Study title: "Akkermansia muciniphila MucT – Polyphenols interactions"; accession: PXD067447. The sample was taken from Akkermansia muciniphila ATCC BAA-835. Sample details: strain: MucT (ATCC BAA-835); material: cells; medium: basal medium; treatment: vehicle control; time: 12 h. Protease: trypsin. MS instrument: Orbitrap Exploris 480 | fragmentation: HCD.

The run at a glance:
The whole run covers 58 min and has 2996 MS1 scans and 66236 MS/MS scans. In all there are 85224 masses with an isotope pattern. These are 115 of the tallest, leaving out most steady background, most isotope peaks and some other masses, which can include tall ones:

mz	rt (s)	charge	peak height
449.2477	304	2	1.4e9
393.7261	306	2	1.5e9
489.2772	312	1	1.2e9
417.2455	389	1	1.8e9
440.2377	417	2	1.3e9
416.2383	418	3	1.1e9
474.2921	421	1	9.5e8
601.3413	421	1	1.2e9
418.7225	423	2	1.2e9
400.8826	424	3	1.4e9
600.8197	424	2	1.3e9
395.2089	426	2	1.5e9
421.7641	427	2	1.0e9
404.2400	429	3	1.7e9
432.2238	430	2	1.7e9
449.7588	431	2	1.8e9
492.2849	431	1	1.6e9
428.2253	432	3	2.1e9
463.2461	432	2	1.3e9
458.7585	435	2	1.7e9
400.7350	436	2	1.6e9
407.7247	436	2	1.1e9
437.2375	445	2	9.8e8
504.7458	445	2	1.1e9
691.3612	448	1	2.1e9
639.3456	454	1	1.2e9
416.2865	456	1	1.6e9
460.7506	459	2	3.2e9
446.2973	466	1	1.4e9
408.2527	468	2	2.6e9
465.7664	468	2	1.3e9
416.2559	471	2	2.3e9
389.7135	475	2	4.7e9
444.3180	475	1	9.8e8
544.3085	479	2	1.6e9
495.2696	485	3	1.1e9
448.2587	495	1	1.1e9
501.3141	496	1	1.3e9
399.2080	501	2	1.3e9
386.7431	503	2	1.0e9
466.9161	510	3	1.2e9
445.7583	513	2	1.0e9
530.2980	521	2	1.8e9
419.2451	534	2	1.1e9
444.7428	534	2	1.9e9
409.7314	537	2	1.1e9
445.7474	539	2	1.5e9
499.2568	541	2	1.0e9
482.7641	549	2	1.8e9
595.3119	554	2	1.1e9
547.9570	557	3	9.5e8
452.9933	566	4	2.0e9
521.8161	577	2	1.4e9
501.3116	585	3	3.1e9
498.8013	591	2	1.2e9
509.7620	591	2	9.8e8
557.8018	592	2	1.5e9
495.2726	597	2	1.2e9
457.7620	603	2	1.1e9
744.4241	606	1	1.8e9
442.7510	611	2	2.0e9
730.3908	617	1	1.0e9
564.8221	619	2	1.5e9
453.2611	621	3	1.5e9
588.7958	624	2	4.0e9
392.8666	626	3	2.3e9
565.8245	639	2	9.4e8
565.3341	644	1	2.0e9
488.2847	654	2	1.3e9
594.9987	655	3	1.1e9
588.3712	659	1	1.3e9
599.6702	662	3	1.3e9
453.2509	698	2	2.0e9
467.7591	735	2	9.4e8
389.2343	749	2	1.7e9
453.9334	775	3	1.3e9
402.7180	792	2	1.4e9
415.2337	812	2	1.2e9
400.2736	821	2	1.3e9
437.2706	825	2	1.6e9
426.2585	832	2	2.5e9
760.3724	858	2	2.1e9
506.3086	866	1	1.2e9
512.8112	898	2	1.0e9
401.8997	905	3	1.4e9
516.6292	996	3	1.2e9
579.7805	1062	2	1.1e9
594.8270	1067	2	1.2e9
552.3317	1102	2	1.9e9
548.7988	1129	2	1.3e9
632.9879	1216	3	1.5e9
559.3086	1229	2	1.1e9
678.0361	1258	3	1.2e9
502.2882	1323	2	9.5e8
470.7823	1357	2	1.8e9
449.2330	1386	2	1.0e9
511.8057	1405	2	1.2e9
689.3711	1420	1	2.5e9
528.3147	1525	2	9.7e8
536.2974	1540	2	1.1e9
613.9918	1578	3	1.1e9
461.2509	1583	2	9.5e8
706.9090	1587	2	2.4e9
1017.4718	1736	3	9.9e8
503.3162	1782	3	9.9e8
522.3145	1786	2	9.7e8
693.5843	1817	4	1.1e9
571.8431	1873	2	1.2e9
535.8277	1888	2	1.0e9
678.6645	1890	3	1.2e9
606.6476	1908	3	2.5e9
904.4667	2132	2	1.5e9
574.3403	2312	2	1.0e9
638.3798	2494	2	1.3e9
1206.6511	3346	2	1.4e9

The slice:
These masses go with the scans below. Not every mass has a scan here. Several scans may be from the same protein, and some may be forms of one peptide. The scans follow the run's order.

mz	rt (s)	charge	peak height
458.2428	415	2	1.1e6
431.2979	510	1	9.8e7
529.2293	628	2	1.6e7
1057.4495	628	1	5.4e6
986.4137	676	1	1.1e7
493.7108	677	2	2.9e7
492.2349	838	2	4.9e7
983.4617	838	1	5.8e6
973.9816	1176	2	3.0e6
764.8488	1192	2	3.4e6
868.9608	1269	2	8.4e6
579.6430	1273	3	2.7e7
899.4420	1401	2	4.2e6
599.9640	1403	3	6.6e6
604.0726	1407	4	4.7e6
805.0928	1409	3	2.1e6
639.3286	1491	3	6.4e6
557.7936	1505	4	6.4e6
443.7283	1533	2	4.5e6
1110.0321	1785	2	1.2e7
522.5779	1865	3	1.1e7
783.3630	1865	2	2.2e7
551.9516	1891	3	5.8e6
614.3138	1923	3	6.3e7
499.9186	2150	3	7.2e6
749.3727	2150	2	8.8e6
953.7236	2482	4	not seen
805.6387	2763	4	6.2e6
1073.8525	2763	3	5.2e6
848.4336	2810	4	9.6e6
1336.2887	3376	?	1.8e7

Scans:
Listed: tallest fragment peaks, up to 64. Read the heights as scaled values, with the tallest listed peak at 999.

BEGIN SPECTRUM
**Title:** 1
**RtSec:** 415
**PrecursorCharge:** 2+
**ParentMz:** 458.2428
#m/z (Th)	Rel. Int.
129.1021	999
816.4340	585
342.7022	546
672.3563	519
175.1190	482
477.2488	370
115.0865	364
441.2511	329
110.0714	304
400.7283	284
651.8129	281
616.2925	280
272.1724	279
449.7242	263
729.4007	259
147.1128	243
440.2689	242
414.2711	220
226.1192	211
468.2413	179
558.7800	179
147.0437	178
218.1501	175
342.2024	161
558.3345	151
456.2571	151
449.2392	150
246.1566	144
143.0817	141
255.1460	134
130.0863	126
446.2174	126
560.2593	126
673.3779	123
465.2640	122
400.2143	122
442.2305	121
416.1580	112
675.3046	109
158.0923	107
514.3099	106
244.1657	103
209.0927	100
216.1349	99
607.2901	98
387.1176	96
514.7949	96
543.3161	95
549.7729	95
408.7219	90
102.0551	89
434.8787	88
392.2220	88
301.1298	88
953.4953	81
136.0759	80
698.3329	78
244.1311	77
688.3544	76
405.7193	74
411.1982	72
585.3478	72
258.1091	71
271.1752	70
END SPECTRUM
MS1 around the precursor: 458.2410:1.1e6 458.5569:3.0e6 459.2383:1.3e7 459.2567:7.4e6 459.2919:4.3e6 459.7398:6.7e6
Sequence: DKEEPVAK
Probability correct: 0.99
Alternatives: none
Peaks accounted for:
mz,ion
129.1021,y1-H2O
672.3563,y6
400.7283,y7 2+
449.7242,prec-NH3 2+
147.1128,y1
414.2711,y4
226.1192,b2-H2O
218.1501,y2
449.2392,prec-H2O 2+
130.0863,y1-NH3
216.1349,a2
543.3161,y5
102.0551,imm. E
698.3329,b6
244.1311,b2
Probably mixed in: AADYHSGSANKPR, 3+, precursor 458.56. Ions: b2 143.0817, y1 175.1190, b3 258.1091, y2 272.1724, y4 514.3099, y5 585.3478, y7 729.4007, y8 816.4340, y9 953.4953

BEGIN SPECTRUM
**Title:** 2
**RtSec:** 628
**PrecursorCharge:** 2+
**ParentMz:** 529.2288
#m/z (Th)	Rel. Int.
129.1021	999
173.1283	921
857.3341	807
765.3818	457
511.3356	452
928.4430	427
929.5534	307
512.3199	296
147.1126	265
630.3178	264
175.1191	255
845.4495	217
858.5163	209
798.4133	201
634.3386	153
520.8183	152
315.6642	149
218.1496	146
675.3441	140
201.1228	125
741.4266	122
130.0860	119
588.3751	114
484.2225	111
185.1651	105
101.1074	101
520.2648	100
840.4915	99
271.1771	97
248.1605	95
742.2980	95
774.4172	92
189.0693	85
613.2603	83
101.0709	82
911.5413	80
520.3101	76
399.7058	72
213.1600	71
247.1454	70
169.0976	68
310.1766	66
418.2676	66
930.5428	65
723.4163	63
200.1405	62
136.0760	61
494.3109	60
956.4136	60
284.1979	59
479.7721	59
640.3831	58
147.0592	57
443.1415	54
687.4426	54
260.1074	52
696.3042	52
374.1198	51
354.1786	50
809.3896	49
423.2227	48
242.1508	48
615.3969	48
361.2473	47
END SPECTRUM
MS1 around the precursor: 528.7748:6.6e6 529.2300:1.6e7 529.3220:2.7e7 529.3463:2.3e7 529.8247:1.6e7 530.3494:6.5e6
Sequence: TVDEEC(pam)YK
Probability correct: 0.90
Alternatives: none
Peaks accounted for:
mz,ion
129.1021,y1-H2O
173.1283,a2
857.3341,y6
147.1126,y1
201.1228,b2
130.0860,y1-NH3
484.2225,y3
101.1074,imm. K
742.2980,y5
613.2603,y4
310.1766,y2
136.0760,imm. Y
956.4136,y7
374.1198,internal DEE

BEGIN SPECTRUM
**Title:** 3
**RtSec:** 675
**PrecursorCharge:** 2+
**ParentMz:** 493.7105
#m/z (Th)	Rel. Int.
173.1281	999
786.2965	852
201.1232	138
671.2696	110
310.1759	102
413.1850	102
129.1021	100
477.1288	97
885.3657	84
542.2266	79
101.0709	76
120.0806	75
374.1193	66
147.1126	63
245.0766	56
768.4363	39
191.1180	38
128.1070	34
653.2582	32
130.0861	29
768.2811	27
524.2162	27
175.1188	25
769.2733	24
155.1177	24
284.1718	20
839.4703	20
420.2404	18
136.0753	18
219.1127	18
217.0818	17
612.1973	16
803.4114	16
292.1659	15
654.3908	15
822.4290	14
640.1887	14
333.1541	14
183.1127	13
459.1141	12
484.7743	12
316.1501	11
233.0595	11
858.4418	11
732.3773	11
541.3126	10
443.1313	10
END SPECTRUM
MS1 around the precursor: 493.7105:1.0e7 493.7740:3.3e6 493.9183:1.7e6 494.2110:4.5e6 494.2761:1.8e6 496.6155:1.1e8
Relative to scan 2, this peptide measures about 71.04 Da lighter. Recurring here: that scan's b2, y1 and y2. Moved by the same mass: scan 2's y3 to 413.1850, y4 to 542.2266, y5 to 671.2696, y6 to 786.2965, y7 to 885.3657.
Sequence: TVDEECYK
Probability correct: 0.99
Alternatives: none
Peaks accounted for:
mz,ion
173.1281,a2
786.2965,y6
201.1232,b2
671.2696,y5
310.1759,y2
413.1850,y3
129.1021,y1-H2O
477.1288,internal DEEC
885.3657,y7
542.2266,y4
374.1193,internal DEE
147.1126,y1
245.0766,internal DE
653.2582,y5-H2O
130.0861,y1-NH3
768.2811,y6-H2O
524.2162,y4-H2O
769.2733,y6-NH3
136.0753,imm. Y
217.0818,internal DE-CO
292.1659,y2-H2O
183.1127,b2-H2O
316.1501,b3
233.0595,internal EC

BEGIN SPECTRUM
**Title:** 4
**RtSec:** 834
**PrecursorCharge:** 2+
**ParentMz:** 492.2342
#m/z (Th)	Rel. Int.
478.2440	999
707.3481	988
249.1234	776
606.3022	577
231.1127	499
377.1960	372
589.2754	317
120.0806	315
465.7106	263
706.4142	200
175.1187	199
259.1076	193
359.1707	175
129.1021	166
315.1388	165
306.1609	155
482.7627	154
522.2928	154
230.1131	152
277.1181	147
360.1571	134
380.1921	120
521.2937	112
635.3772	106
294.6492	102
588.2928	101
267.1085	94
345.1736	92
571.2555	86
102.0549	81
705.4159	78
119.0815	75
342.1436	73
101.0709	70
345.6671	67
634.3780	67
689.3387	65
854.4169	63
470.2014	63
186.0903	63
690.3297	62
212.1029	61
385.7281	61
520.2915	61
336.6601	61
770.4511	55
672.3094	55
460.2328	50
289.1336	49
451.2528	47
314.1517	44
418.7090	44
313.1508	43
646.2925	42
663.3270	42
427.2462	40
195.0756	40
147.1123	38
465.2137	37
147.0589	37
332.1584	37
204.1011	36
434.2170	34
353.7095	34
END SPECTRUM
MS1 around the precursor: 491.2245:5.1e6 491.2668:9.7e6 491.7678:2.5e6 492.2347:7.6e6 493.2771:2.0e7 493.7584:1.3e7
Sequence: EFTQTAMR
Probability correct: 0.99
Alternatives: none
Peaks accounted for:
mz,ion
478.2440,y4
707.3481,y6
249.1234,a2
606.3022,y5
231.1127,y4-NH3 2+
377.1960,y3
589.2754,y5-NH3
120.0806,imm. F
175.1187,y1
259.1076,b2-H2O
306.1609,y2
230.1131,internal TQ
277.1181,b2
360.1571,b3-H2O
294.6492,y5-H2O 2+
588.2928,y5-H2O
345.1736,y6-H2O 2+
102.0549,a1
101.0709,imm. Q
345.6671,y6-NH3 2+
689.3387,y6-H2O
854.4169,y7
690.3297,y6-NH3
212.1029,internal TQ-H2O
460.2328,y4-H2O
289.1336,y2-NH3
418.7090,y7-H2O 2+

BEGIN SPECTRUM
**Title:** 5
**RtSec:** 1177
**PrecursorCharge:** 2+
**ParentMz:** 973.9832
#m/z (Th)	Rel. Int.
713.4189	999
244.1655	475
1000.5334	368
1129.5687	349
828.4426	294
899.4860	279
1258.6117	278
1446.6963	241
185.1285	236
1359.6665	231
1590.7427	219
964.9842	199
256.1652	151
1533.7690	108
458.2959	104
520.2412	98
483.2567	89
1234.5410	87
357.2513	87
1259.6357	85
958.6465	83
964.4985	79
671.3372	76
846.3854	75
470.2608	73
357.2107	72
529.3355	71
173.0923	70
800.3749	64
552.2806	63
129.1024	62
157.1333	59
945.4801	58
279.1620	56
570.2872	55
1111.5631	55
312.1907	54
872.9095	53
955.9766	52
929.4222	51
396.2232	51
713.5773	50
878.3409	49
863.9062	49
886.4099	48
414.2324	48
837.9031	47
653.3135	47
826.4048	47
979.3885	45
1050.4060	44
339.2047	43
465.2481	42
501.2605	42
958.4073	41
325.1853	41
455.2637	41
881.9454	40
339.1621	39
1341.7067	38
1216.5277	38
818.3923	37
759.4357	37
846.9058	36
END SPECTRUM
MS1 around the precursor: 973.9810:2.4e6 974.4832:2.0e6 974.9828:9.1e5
Sequence: LAATGSSTEETADPSATLPK
Probability correct: 0.99
Alternatives: none
Peaks accounted for:
mz,ion
713.4189,y7
244.1655,y2
1000.5334,y10
1129.5687,y11
828.4426,y8
899.4860,y9
1258.6117,y12
1446.6963,y14
185.1285,b2
1359.6665,y13
1590.7427,b17
964.9842,prec-H2O 2+
256.1652,b3
458.2959,y4
483.2567,b6-H2O
1234.5410,b13
357.2513,y3
671.3372,b8-H2O
846.3854,y17 2+
470.2608,internal PSATL
357.2107,b4
529.3355,y5
173.0923,internal AT
800.3749,b9-H2O
129.1024,y1-H2O
157.1333,a2
570.2872,b7-H2O
1111.5631,y11-H2O
312.1907,internal TLP
872.9095,y18-H2O 2+
929.4222,b10-H2O
396.2232,b5-H2O
414.2324,b5
837.9031,y17-NH3 2+
339.2047,b4-H2O
501.2605,b6
1216.5277,b13-H2O
818.3923,b9

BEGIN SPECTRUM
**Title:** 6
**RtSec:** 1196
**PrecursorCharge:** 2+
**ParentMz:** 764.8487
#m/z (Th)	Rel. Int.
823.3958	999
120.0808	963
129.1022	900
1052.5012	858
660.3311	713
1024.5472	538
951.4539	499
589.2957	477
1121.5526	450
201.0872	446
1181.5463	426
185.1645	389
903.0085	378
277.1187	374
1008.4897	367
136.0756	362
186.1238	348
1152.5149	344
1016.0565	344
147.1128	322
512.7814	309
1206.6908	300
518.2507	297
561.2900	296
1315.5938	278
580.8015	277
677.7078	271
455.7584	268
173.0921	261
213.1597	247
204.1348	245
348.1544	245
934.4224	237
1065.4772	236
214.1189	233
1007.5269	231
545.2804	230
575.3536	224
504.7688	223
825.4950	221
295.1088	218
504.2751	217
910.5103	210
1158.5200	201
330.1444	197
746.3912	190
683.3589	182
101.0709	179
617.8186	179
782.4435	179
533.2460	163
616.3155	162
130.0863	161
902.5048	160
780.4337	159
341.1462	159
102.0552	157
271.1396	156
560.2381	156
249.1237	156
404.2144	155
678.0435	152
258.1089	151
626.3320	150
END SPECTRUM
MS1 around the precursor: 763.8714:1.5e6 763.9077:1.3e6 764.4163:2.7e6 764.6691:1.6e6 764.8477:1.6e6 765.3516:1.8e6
Sequence: EAFETQYAANAEGK
Probability correct: 0.99
Alternatives: none
Peaks accounted for:
mz,ion
823.3958,y8
120.0808,imm. F
129.1022,y1-H2O
1052.5012,y10
660.3311,y7
951.4539,y9
589.2957,y6
201.0872,b2
1181.5463,y11
277.1187,internal FE
136.0756,imm. Y
186.1238,y2-H2O
147.1128,y1
173.0921,a2
204.1348,y2
348.1544,b3
934.4224,y9-NH3
330.1444,b3-H2O
101.0709,imm. Q
130.0863,y1-NH3
102.0552,a1
560.2381,b5-H2O
249.1237,internal FE-CO
404.2144,y4
258.1089,internal AEG
Probably mixed in: KAVRPTEQNPEGGIQEINGPIHISNVKK, 4+, precursor 764.17. Ions: y5 575.3536, y7 825.4950, b8 910.5103, b9 1024.5472, y11 1206.6908

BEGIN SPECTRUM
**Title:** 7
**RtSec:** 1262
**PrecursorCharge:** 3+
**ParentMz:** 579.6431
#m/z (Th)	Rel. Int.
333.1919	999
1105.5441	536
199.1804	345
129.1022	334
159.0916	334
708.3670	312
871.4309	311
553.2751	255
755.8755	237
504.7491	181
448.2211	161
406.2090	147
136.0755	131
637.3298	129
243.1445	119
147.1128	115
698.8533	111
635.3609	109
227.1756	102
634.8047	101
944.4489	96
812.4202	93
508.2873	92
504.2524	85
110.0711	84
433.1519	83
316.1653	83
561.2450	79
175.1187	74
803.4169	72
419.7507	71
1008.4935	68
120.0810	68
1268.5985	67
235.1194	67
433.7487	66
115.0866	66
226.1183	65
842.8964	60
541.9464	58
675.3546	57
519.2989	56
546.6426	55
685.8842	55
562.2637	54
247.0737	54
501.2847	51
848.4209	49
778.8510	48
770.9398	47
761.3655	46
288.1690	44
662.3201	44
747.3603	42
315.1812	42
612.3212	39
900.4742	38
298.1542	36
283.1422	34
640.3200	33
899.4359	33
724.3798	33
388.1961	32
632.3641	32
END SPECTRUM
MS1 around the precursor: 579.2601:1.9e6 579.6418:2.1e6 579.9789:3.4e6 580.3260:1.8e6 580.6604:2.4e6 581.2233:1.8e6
Sequence: LLNKYPHYAEAYVR
Probability correct: 0.99
Alternatives: none
Peaks accounted for:
mz,ion
1105.5441,y9
199.1804,a2
708.3670,y6
871.4309,y7
553.2751,y9 2+
755.8755,y12 2+
504.7491,y8 2+
406.2090,internal NKY
136.0755,imm. Y
637.3298,y5
243.1445,internal NK
698.8533,y11 2+
227.1756,b2
634.8047,y10 2+
812.4202,y13 2+
508.2873,y4
504.2524,y12 3+
110.0711,imm. H
561.2450,internal YPHY
175.1187,y1
803.4169,y13-H2O 2+
1008.4935,y8
1268.5985,y10
235.1194,internal PH
433.7487,b7 2+
541.9464,y13 3+
747.3603,y12-NH3 2+

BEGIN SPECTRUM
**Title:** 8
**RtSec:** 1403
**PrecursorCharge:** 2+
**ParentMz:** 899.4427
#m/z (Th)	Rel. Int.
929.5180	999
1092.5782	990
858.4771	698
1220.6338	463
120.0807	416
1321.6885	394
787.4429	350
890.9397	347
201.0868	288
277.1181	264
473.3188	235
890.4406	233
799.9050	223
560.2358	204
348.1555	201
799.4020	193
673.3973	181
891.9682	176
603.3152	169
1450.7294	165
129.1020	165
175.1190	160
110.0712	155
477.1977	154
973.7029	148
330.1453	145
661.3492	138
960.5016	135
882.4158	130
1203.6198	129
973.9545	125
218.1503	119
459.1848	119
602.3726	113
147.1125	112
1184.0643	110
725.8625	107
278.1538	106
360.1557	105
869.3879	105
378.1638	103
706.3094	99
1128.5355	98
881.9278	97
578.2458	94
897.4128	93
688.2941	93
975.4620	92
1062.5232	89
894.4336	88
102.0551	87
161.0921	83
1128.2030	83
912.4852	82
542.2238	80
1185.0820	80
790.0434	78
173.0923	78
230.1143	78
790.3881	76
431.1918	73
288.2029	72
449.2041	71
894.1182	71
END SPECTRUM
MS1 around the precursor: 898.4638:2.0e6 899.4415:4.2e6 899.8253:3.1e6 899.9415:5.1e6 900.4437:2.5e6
Relative to scan 6, the neutral mass is about 269.19 Da heavier. The peaks in common include that scan's b2 and b3. Shifted by that mass: that scan's y2 to 473.3188 (y4 here), y4 to 673.3973 (y6 here), y6 to 858.4771 (y8 here), y7 to 929.5180 (y9 here), y8 to 1092.5782 (y10 here).
Sequence: EAFETQYAANAEGKLR
Probability correct: 0.99
Alternatives: none
Peaks accounted for:
mz,ion
929.5180,y9
1092.5782,y10
858.4771,y8
1220.6338,y11
120.0807,imm. F
1321.6885,y12
787.4429,y7
890.9397,prec-H2O 2+ iso1
201.0868,b2
277.1181,internal FE
473.3188,y4
890.4406,prec-H2O 2+
799.9050,y14 2+ iso1
560.2358,b5-H2O
348.1555,b3
799.4020,y14 2+
673.3973,y6
1450.7294,y13
175.1190,y1
477.1977,b4
330.1453,b3-H2O
661.3492,y12 2+
1203.6198,y11-NH3
459.1848,b4-H2O
725.8625,y13 2+
360.1557,internal FET-H2O
378.1638,internal FET
706.3094,b6
578.2458,b5
688.2941,b6-H2O
102.0551,a1
912.4852,y9-NH3
173.0923,a2
230.1143,internal TQ
288.2029,y2
449.2041,a4

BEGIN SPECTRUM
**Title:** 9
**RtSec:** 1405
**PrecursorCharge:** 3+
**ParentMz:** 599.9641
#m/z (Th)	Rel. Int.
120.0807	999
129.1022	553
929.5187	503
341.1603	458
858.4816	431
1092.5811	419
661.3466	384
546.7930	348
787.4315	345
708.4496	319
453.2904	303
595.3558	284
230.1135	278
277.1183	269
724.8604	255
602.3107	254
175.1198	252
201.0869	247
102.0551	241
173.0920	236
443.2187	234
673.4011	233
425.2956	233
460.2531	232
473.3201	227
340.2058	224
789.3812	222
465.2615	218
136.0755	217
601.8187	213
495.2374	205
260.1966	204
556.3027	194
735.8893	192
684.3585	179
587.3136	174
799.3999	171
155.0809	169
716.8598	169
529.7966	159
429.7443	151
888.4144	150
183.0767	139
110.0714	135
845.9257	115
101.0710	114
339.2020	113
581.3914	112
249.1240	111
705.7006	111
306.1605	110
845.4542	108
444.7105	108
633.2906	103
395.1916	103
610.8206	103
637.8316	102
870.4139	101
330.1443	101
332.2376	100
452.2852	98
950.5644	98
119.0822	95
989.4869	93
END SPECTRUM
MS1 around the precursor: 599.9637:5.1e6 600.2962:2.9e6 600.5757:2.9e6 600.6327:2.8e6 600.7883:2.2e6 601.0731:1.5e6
The same neutral mass as scan 8, in a different charge state and at about the same time. The peaks in common include scan 8's y1, y4, y6, y8, y9, y10, y12 2+ and y14 2+.
Sequence: EAFETQYAANAEGKLR
Probability correct: 0.99
Alternatives: none
Peaks accounted for:
mz,ion
120.0807,imm. F
929.5187,y9
858.4816,y8
1092.5811,y10
661.3466,y12 2+
546.7930,y10 2+
230.1135,internal TQ
277.1183,internal FE
602.3107,y11-NH3 2+
175.1198,y1
201.0869,b2
102.0551,a1
173.0920,a2
673.4011,y6
473.3201,y4
465.2615,y9 2+
136.0755,imm. Y
601.8187,y11-H2O 2+
799.3999,y14 2+
716.8598,y13-H2O 2+
429.7443,y8 2+
183.0767,b2-H2O
101.0710,imm. Q
249.1240,internal FE-CO
610.8206,y11 2+
330.1443,b3-H2O

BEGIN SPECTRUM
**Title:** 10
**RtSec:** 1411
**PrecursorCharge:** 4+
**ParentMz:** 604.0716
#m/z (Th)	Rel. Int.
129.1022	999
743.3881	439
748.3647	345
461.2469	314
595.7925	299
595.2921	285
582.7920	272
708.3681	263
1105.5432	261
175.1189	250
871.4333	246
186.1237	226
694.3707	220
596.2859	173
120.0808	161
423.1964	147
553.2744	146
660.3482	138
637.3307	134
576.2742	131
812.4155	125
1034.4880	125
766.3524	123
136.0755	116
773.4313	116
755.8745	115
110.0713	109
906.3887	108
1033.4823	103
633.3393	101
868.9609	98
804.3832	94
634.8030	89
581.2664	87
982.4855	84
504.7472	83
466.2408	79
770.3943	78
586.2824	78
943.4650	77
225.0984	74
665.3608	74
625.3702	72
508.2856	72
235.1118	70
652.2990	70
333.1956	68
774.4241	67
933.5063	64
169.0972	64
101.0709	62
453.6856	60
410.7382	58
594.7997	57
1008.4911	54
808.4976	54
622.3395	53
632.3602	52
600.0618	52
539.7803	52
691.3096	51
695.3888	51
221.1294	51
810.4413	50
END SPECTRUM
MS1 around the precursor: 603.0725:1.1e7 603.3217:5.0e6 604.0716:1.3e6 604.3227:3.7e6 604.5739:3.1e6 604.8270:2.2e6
Compared with scan 7, the neutral mass is about 676.35 Da heavier. Recurring here: scan 7's y7, y8, y8 2+, y9, y9 2+, y10 2+, y12 2+ and y13 2+.
Sequence: GKFSEKLLNKYPHYAEAYVR
Probability correct: 0.99
Alternatives: none
Peaks accounted for:
mz,ion
743.3881,y18 3+
708.3681,y6
1105.5432,y9
175.1189,y1
871.4333,y7
186.1237,b2
694.3707,y17 3+
120.0808,imm. F
553.2744,y9 2+
637.3307,y5
812.4155,y13 2+
136.0755,imm. Y
755.8745,y12 2+
110.0713,imm. H
868.9609,y14 2+
634.8030,y10 2+
504.7472,y8 2+
466.2408,y11 3+
665.3608,y16 3+
508.2856,y4
333.1956,b3
169.0972,b2-NH3
1008.4911,y8
622.3395,y15 3+

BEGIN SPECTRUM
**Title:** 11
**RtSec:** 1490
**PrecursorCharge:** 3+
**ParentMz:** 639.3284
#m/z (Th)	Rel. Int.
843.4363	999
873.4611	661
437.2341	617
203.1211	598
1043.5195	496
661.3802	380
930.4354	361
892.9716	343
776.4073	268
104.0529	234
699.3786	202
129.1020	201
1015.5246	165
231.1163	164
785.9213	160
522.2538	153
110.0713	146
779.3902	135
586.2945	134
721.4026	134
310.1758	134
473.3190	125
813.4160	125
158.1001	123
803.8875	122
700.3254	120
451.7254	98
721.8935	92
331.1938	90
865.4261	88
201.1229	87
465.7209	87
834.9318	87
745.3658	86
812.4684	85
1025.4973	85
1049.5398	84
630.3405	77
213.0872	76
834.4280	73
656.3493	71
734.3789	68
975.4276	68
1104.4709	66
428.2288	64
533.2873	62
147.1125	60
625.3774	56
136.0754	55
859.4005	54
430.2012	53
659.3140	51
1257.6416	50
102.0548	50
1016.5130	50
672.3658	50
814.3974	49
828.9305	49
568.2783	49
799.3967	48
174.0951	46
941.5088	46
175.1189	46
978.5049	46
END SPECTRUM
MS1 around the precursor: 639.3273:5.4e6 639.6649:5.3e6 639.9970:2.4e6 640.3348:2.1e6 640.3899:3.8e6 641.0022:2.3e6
Sequence: MVDEVREALPDGMGIRK
Probability correct: 0.99
Alternatives: none
Peaks accounted for:
mz,ion
843.4363,y15 2+
873.4611,y8
437.2341,y8 2+
203.1211,a2
1043.5195,b9
661.3802,y6
930.4354,b8
892.9716,y16 2+
776.4073,y7
104.0529,imm. M
129.1020,y1-H2O
1015.5246,a9
231.1163,b2
785.9213,y14 2+
721.4026,y13 2+
473.3190,y4
331.1938,y6 2+
465.7209,b8 2+
834.9318,y15-H2O 2+ iso1
213.0872,internal PD
834.4280,y15-H2O 2+
428.2288,y8-H2O 2+
147.1125,y1
859.4005,b7
430.2012,b7 2+
102.0548,imm. E

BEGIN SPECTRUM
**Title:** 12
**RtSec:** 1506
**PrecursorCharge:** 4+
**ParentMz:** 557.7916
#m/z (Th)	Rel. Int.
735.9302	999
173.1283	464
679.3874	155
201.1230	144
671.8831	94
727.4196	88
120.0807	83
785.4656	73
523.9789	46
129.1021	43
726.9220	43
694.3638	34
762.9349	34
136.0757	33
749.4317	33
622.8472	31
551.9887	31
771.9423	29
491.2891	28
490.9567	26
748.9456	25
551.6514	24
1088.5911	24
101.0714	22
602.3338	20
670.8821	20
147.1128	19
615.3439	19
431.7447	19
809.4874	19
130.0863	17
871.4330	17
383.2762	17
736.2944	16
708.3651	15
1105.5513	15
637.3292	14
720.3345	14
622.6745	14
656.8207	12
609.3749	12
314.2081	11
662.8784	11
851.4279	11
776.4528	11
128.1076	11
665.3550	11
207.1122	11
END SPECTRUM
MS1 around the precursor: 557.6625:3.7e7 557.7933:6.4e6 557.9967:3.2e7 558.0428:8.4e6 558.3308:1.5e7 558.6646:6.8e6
Relative to scan 10, the neutral mass is about 185.12 Da lighter. The peaks in common include that scan's y5, y6, y7, y9, y16 3+ and y17 3+.
Sequence: FSEKLLNKYPHYAEAYVR
Probability correct: 0.90
Alternatives: none
Peaks accounted for:
mz,ion
120.0807,imm. F
694.3638,y17 3+
136.0757,imm. Y
871.4330,y7
708.3651,y6
1105.5513,y9
637.3292,y5
665.3550,y16 3+
207.1122,a2
Probably mixed in: TVLLRPELFNRGGAK, 3+, precursor 557.66. Ions: y1 147.1128, b2 201.1230, b3 314.2081, y6 602.3338, b7 809.4874, y10 1088.5911

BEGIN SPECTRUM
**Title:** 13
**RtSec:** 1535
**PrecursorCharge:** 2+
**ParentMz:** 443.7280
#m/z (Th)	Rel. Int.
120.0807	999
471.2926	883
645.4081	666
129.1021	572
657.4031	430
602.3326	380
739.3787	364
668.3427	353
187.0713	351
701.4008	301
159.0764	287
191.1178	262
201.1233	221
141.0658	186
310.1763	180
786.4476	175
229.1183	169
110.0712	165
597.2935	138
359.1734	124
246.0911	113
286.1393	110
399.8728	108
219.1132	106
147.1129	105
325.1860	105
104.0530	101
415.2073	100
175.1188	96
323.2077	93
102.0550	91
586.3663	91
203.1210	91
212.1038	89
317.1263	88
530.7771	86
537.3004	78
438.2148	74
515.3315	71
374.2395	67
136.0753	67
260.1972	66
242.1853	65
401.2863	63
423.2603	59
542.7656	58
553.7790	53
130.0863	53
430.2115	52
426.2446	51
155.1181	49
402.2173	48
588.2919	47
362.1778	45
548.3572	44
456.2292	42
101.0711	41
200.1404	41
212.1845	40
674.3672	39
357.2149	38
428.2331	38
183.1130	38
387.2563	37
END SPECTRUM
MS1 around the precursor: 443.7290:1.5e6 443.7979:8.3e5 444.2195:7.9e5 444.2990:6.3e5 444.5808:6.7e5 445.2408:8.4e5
Sequence: FAMNIYK
Probability correct: 0.99
Alternatives: none
Peaks accounted for:
mz,ion
120.0807,imm. F
129.1021,y1-H2O
739.3787,y6
668.3427,y5
191.1178,a2
310.1763,y2
359.1734,internal MNI
219.1132,b2
147.1129,y1
104.0530,imm. M
317.1263,internal AMN
537.3004,y4
136.0753,imm. Y
423.2603,y3
130.0863,y1-NH3
430.2115,internal AMNI

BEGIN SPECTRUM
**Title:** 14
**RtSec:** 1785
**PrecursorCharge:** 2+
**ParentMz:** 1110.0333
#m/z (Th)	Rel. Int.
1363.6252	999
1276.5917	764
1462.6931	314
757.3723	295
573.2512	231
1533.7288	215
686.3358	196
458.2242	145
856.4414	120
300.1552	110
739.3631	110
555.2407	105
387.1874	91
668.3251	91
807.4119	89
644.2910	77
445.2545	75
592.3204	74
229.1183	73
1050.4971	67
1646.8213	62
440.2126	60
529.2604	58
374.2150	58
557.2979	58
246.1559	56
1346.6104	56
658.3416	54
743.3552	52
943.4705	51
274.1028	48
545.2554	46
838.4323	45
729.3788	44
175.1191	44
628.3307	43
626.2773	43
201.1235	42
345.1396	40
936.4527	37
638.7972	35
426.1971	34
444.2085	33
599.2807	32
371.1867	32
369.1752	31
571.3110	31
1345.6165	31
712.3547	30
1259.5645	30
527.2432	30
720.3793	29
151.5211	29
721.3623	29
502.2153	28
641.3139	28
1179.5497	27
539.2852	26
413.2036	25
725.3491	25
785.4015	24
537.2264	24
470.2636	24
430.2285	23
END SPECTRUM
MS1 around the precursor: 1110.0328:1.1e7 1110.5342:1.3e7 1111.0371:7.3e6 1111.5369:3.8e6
Sequence: DLASGELAVSPENESQFAQAR
Probability correct: 0.99
Alternatives: none
Peaks accounted for:
mz,ion
1363.6252,y12
1276.5917,y11
1462.6931,y13
757.3723,b8
573.2512,b6
1533.7288,y14
686.3358,b7
856.4414,b9
300.1552,b3
739.3631,b8-H2O
555.2407,b6-H2O
387.1874,b4
668.3251,b7-H2O
807.4119,y7
445.2545,y4
592.3204,y5
229.1183,b2
1050.4971,y9
1646.8213,y15
374.2150,y3
246.1559,y2
658.3416,a7
943.4705,b10
274.1028,internal SGE
545.2554,a6
838.4323,b9-H2O
729.3788,a8
175.1191,y1
201.1235,a2
345.1396,internal ESQ
936.4527,y8
638.7972,y11 2+
426.1971,b5-H2O
444.2085,b5
369.1752,b4-H2O
1345.6165,y12-H2O
1259.5645,y11-NH3
720.3793,y6
1179.5497,y10
413.2036,internal VSPE

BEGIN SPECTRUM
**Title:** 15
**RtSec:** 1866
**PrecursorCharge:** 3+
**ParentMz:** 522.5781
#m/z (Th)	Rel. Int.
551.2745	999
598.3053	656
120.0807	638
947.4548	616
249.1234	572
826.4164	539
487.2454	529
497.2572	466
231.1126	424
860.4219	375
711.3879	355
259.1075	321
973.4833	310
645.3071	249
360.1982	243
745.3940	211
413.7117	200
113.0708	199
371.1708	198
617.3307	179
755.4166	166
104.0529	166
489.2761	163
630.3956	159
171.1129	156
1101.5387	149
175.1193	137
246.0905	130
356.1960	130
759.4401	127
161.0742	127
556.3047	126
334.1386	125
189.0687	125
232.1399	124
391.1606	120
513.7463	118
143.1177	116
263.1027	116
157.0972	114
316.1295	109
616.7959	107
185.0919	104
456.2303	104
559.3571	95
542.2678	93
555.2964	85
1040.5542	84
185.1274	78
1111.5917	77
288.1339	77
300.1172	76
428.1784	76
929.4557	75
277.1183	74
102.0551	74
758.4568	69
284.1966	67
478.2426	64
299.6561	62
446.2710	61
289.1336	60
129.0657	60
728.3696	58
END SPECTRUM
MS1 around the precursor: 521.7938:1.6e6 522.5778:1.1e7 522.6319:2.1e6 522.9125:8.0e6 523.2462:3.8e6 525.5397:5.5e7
Sequence: EFGMGAFDLTHQGR
Probability correct: 0.99
Alternatives: none
Peaks accounted for:
mz,ion
551.2745,y10 2+
598.3053,y5
120.0807,imm. F
249.1234,a2
826.4164,y7
487.2454,y8 2+
497.2572,y4
711.3879,y6
259.1075,b2-H2O
973.4833,y8
645.3071,y12 2+
360.1982,y3
413.7117,y7 2+
104.0529,imm. M
1101.5387,y10
175.1193,y1
246.0905,internal GMG
356.1960,y6 2+
161.0742,internal GM-CO
334.1386,b3
189.0687,internal GM
232.1399,y2
391.1606,internal GAFD
263.1027,internal FD
316.1295,b3-H2O
616.7959,y11 2+
542.2678,y10-H2O 2+
277.1183,b2
102.0551,a1
478.2426,y8-H2O 2+
299.6561,y5 2+
129.0657,internal GA

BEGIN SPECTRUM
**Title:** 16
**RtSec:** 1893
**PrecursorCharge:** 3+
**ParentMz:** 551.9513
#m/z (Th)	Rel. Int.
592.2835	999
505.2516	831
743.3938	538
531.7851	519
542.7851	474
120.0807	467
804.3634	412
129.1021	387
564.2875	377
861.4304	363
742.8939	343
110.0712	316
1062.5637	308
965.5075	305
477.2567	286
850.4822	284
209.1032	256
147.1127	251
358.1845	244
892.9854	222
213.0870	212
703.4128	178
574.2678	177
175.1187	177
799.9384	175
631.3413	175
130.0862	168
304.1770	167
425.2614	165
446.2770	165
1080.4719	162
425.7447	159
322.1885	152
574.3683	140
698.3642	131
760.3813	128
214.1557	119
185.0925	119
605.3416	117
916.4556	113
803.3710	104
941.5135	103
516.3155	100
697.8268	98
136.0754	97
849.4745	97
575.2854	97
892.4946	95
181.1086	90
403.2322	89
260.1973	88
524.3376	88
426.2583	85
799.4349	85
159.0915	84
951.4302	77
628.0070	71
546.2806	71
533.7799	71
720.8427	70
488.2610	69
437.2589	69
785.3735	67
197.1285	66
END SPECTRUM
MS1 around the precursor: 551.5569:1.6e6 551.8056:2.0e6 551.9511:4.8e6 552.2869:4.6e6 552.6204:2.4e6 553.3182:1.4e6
Sequence: RGGSFSPDFEKWLK
Probability correct: 0.99
Alternatives: none
Peaks accounted for:
mz,ion
592.2835,b6
505.2516,b5
531.7851,y8 2+
120.0807,imm. F
804.3634,b8
129.1021,y1-H2O
564.2875,a6
1062.5637,y8
965.5075,y7
477.2567,a5
850.4822,y6
147.1127,y1
358.1845,b4
213.0870,internal PD
703.4128,y5
574.2678,b6-H2O
130.0862,y1-NH3
446.2770,y3
1080.4719,b10
425.7447,y6 2+
574.3683,y4
185.0925,internal SP
803.3710,internal PDFEKW
697.8268,b12 2+
260.1973,y2
159.0915,imm. W
951.4302,b9
546.2806,prec-NH3 3+

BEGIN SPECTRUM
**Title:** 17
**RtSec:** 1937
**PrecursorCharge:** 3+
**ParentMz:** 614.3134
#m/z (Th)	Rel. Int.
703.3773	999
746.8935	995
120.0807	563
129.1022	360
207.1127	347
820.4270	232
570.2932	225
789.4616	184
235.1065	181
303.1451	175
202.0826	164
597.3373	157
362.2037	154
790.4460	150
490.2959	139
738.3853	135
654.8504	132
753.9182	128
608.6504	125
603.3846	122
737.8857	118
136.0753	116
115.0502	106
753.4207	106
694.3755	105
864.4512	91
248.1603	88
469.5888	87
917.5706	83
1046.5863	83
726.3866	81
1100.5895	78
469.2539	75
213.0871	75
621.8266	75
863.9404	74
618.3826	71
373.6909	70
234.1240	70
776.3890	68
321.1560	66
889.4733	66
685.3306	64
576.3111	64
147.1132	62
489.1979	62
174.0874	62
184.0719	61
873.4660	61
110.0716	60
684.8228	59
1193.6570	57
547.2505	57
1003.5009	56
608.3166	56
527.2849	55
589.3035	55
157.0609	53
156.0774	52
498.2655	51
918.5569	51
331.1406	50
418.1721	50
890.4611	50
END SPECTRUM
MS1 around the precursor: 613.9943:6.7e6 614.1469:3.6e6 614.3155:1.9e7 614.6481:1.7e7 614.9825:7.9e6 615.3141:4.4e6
Sequence: GGSFSPDFEKWLKNTK
Probability correct: 0.99
Alternatives: none
Peaks accounted for:
mz,ion
703.3773,y11 2+
746.8935,y12 2+
120.0807,imm. F
129.1022,y1-H2O
207.1127,internal SF-CO
820.4270,y13 2+
789.4616,y6
235.1065,internal SF
202.0826,b3
597.3373,y9 2+
362.2037,y3
490.2959,y4
738.3853,y12-NH3 2+
654.8504,y10 2+
603.3846,y5
737.8857,y12-H2O 2+
115.0502,b2
694.3755,y11-H2O 2+
248.1603,y2
213.0871,internal PD
863.9404,y14 2+
147.1132,y1
489.1979,internal PDFE
174.0874,a3
184.0719,b3-H2O
1193.6570,y9
331.1406,b4-H2O
418.1721,b5-H2O

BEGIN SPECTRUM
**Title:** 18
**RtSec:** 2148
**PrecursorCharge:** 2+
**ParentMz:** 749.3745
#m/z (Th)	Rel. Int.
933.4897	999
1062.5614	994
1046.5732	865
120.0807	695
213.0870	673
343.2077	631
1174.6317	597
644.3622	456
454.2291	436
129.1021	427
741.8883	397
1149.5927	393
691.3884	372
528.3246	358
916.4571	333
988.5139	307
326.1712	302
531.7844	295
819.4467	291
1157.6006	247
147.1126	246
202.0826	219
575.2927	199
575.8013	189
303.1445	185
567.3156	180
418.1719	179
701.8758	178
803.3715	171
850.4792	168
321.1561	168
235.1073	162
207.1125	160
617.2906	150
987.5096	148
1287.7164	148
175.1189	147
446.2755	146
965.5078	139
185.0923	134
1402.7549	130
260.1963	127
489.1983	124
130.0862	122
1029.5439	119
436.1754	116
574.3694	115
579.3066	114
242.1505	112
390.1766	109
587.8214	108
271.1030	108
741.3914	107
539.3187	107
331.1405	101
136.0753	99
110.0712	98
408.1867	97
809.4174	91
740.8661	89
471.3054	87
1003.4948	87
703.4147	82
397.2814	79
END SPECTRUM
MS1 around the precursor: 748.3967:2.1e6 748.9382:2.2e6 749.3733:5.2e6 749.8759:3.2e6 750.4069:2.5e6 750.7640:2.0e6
Compared with scan 16, the neutral mass is about 156.10 Da lighter. The peaks in common include that scan's y2, y3, y4, y5, y6, y7, y8 and y8 2+. Moved by the same mass: scan 16's b4 to 202.0826 (b3 here).
Sequence: GGSFSPDFEKWLK
Probability correct: 0.99
Alternatives: none
Peaks accounted for:
mz,ion
1062.5614,y8
120.0807,imm. F
129.1021,y1-H2O
1149.5927,y9
531.7844,y8 2+
147.1126,y1
202.0826,b3
418.1719,b5-H2O
803.3715,internal PDFEKW
850.4792,y6
617.2906,internal PDFEK
446.2755,y3
965.5078,y7
260.1963,y2
489.1983,internal PDFE
130.0862,y1-NH3
574.3694,y4
331.1405,b4-H2O
703.4147,y5

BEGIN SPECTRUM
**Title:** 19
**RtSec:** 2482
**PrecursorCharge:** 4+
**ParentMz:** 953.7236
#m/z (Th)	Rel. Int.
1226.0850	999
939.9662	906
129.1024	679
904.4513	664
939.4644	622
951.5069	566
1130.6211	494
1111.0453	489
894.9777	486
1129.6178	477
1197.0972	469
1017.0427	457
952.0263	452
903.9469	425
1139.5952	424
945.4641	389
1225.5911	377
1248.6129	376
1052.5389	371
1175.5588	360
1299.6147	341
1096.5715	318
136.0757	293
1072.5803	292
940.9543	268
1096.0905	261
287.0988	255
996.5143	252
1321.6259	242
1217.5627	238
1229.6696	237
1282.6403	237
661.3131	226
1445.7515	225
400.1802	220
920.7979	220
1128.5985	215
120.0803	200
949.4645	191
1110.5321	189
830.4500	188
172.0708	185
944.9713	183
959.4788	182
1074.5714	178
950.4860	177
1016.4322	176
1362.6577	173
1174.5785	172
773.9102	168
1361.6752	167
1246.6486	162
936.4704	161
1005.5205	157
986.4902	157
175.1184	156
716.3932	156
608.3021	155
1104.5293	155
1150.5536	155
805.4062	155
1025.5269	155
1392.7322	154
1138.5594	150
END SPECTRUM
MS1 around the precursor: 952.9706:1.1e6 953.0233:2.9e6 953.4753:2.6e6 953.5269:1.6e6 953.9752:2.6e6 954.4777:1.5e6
Sequence: KYPTVSEIGDSAITEDNLAGFLHEYMYRHGQLR via the M+1 peak
Probability correct: 0.35
Alternatives: KYPTVSEIGDSAITEDN(deam)LAGFLHEYMYRHGQLR (0.10); KYPTVSEIGDSAITEDNLAGFLHEYMYRHGQ(deam)LR (0.10); something unlisted (0.45)
Peaks accounted for (first sequence):
mz,ion
1226.0850,y20 2+ iso1
939.9662,y15 2+ iso1
904.4513,y14 2+ iso1
939.4644,y15 2+
903.9469,y14 2+
1225.5911,y20 2+
1248.6129,b12
136.0757,imm. Y
120.0803,imm. F
1110.5321,y18 2+
1361.6752,b13
175.1184,y1
805.4062,b7

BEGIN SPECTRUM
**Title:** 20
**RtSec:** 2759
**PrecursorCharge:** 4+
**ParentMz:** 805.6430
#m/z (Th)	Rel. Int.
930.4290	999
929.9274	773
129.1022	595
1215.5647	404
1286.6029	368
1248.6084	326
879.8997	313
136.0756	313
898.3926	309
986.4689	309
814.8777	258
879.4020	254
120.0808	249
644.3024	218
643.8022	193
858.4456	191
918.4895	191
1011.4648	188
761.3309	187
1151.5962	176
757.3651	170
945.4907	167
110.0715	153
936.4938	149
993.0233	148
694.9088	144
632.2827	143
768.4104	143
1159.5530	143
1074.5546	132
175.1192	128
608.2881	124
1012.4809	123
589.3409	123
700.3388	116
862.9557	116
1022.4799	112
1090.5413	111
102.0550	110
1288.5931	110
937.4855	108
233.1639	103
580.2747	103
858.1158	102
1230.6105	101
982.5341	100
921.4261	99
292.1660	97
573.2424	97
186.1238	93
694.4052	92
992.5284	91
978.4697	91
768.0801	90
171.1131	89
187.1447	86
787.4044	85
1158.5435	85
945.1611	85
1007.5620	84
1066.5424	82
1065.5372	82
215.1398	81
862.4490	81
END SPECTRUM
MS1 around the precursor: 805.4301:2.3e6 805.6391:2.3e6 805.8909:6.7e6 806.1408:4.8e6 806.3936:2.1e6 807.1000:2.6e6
Sequence: KYPTVSEIGDSAITEDNLAGFLHEYMYR
Probability correct: 0.99
Alternatives: none
Peaks accounted for:
mz,ion
930.4290,y15 2+ iso1
929.9274,y15 2+
1215.5647,y9
1286.6029,y10
1248.6084,b12
879.8997,y14 2+ iso1
136.0756,imm. Y
898.3926,y6
986.4689,y16 2+
814.8777,y13 2+
879.4020,y14 2+
120.0808,imm. F
644.3024,y10 2+ iso1
643.8022,y10 2+
918.4895,b8
1011.4648,y7
761.3309,y5
757.3651,y12 2+
110.0715,imm. H
632.2827,y4
1159.5530,b11-H2O
175.1192,y1
608.2881,y9 2+
589.3409,b5
700.3388,y11 2+
1090.5413,b10
102.0550,imm. E
1230.6105,b12-H2O
921.4261,y15-NH3 2+
292.1660,b2
171.1131,internal IG
187.1447,internal IT-CO
787.4044,b7-H2O
1158.5435,y8
215.1398,internal IT

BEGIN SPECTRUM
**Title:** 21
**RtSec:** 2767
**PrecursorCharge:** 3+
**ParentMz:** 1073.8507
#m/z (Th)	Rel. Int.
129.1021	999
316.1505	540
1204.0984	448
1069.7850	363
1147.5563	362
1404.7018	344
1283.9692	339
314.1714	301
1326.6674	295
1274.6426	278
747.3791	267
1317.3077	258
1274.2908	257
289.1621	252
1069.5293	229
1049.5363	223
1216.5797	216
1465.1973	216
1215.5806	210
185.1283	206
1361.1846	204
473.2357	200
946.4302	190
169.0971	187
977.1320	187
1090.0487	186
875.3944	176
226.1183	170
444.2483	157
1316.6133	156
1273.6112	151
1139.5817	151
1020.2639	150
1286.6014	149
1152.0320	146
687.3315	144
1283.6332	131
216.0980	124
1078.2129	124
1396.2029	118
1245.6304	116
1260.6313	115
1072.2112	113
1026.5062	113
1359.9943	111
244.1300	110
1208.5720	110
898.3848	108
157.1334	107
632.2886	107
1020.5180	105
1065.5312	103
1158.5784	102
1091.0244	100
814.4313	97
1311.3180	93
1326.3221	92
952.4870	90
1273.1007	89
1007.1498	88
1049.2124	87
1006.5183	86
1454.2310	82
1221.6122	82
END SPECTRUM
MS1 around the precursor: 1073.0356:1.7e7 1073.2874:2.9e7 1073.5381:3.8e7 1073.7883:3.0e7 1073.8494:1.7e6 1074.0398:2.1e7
Same neutral mass as scan 20, in a different charge state and at about the same time. The peaks in common include that scan's y4, y6, y9 and y10.
Sequence: KYPTVSEIGDSAITEDNLAGFLHEYMYR
Probability correct: 0.60
Alternatives: something unlisted (0.40)
Peaks accounted for:
mz,ion
1216.5797,y9 iso1
1215.5806,y9
473.2357,b4-NH3
1286.6014,y10
898.3848,y6
632.2886,y4
1221.6122,b23-NH3 2+

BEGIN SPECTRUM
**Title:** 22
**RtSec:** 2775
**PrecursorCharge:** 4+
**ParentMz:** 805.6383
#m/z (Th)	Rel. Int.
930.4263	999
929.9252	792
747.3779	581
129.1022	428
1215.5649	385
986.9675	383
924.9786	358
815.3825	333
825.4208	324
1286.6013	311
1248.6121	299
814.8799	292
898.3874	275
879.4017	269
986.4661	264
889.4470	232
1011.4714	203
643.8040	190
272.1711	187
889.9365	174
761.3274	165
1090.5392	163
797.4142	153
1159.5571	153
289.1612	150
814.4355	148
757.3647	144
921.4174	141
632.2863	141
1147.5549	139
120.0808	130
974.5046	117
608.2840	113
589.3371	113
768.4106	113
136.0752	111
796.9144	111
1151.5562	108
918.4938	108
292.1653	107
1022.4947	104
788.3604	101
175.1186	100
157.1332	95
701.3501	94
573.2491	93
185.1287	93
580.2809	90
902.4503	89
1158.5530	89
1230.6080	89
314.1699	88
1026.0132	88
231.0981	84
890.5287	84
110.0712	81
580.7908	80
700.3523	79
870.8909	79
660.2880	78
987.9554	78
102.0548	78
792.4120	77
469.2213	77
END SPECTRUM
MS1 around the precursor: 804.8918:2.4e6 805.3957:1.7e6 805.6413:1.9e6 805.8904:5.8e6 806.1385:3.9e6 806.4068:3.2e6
The same precursor as scan 20 and at about the same time. The peaks in common include scan 20's y9 2+, y10, y10 2+, y12 2+, y13 2+, y14 2+, y15 2+ and y16 2+.
Sequence: KYPTVSEIGDSAITEDNLAGFLHEYMYR
Probability correct: 0.99
Alternatives: none
Peaks accounted for:
mz,ion
930.4263,y15 2+ iso1
929.9252,y15 2+
1215.5649,y9
986.9675,y16 2+ iso1
815.3825,y13 2+ iso1
1286.6013,y10
1248.6121,b12
814.8799,y13 2+
898.3874,y6
879.4017,y14 2+
986.4661,y16 2+
1011.4714,y7
643.8040,y10 2+
761.3274,y5
1090.5392,b10
1159.5571,b11-H2O
757.3647,y12 2+
921.4174,y15-NH3 2+
632.2863,y4
120.0808,imm. F
608.2840,y9 2+
589.3371,b5
136.0752,imm. Y
918.4938,b8
292.1653,b2
1022.4947,b20-H2O 2+
175.1186,y1
157.1332,internal AI-CO
185.1287,internal AI
580.2809,b11-H2O 2+
1230.6080,b12-H2O
231.0981,internal TE
110.0712,imm. H
870.8909,y14-NH3 2+
102.0548,imm. E
469.2213,y3

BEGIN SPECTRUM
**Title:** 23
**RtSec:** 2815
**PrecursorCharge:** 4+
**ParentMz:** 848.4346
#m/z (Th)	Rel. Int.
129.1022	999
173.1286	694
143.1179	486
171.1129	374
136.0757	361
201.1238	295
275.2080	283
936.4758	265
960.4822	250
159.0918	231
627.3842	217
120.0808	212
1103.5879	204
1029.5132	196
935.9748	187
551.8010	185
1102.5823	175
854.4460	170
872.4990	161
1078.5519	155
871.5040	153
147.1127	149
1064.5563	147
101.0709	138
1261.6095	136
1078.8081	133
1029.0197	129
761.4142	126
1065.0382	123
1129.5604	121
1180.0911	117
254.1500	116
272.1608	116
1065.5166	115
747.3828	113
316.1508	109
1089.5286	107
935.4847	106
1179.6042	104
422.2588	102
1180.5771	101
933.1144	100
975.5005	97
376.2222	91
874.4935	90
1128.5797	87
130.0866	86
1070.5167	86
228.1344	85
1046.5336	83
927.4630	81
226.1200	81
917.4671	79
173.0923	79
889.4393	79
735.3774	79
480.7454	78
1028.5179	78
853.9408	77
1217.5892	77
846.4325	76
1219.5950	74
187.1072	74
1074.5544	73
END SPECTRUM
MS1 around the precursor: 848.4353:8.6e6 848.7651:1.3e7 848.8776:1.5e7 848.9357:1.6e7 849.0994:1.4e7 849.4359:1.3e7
Sequence: TVLKANPFYTEAWYTLFKQEPQDLMGATK
Probability correct: 0.90
Alternatives: none
Peaks accounted for:
mz,ion
129.1022,y1-H2O
173.1286,a2
136.0757,imm. Y
201.1238,b2
960.4822,y9
159.0918,imm. W
627.3842,b6
120.0808,imm. F
1029.5132,y17 2+ iso2
1078.5519,b18-H2O 2+
871.5040,b8
147.1127,y1
101.0709,imm. Q
1029.0197,y17 2+ iso1
1089.5286,y10
935.4847,y16 2+
376.2222,y4
130.0866,y1-NH3
735.3774,y7
480.7454,y9 2+
1028.5179,y17 2+
853.9408,y15 2+
1217.5892,y11

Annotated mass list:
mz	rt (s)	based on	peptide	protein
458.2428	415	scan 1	DKEEPVAK	Uncharacterized protein (B2UPP3)
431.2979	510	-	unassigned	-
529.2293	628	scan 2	TVDEEC(pam)YK	Uncharacterized protein (B2UPP3)
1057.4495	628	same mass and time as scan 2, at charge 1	TVDEEC(pam)YK	Uncharacterized protein (B2UPP3)
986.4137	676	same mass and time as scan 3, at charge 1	TVDEECYK	Uncharacterized protein (B2UPP3)
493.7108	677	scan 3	TVDEECYK	Uncharacterized protein (B2UPP3)
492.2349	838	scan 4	EFTQTAMR	Uncharacterized protein (B2UPP3)
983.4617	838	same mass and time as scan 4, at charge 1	EFTQTAMR	Uncharacterized protein (B2UPP3)
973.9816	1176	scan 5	LAATGSSTEETADPSATLPK	Uncharacterized protein (B2UPP3)
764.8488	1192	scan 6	EAFETQYAANAEGK	Uncharacterized protein (B2UPP3)
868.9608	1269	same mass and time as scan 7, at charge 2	LLNKYPHYAEAYVR	Uncharacterized protein (B2UPP3)
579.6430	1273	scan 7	LLNKYPHYAEAYVR	Uncharacterized protein (B2UPP3)
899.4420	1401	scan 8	EAFETQYAANAEGKLR	Uncharacterized protein (B2UPP3)
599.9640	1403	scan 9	EAFETQYAANAEGKLR	Uncharacterized protein (B2UPP3)
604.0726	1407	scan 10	GKFSEKLLNKYPHYAEAYVR	Uncharacterized protein (B2UPP3)
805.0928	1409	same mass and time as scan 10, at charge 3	GKFSEKLLNKYPHYAEAYVR	Uncharacterized protein (B2UPP3)
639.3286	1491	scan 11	MVDEVREALPDGMGIRK	Uncharacterized protein (B2UPP3)
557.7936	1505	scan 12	FSEKLLNKYPHYAEAYVR	Uncharacterized protein (B2UPP3)
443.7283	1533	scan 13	FAMNIYK	Uncharacterized protein (B2UPP3)
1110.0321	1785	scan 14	DLASGELAVSPENESQFAQAR	Uncharacterized protein (B2UPP3)
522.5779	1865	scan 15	EFGMGAFDLTHQGR	Uncharacterized protein (B2UPP3)
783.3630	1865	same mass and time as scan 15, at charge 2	EFGMGAFDLTHQGR	Uncharacterized protein (B2UPP3)
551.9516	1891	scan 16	RGGSFSPDFEKWLK	Uncharacterized protein (B2UPP3)
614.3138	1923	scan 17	GGSFSPDFEKWLKNTK	Uncharacterized protein (B2UPP3)
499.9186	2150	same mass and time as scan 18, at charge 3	GGSFSPDFEKWLK	Uncharacterized protein (B2UPP3)
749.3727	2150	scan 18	GGSFSPDFEKWLK	Uncharacterized protein (B2UPP3)
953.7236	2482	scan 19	KYPTVSEIGDSAITEDNLAGFLHEYMYRHGQLR via the M+1 peak (only a guess)	Uncharacterized protein (B2UPP3), if the peptide is right
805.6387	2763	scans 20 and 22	KYPTVSEIGDSAITEDNLAGFLHEYMYR	Uncharacterized protein (B2UPP3)
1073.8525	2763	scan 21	KYPTVSEIGDSAITEDNLAGFLHEYMYR (uncertain)	Uncharacterized protein (B2UPP3), if the peptide is right
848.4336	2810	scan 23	TVLKANPFYTEAWYTLFKQEPQDLMGATK	Uncharacterized protein (B2UPP3)
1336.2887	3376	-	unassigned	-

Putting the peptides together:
- Scans 1, 2, 3, 4, 5, 6, 7, 8, 9, 10, 11, 12, 13, 14, 15, 16, 17, 18, 20, 22 and 23: 18 peptides of Uncharacterized protein (Amuc_2112, B2UPP3). These scans cover residues 57-93, 177-184, 258-277, 283-299, 347-360, 400-407, 427-454 and 669-749 of its 969 residues. Scans 19 and 21 may belong here too.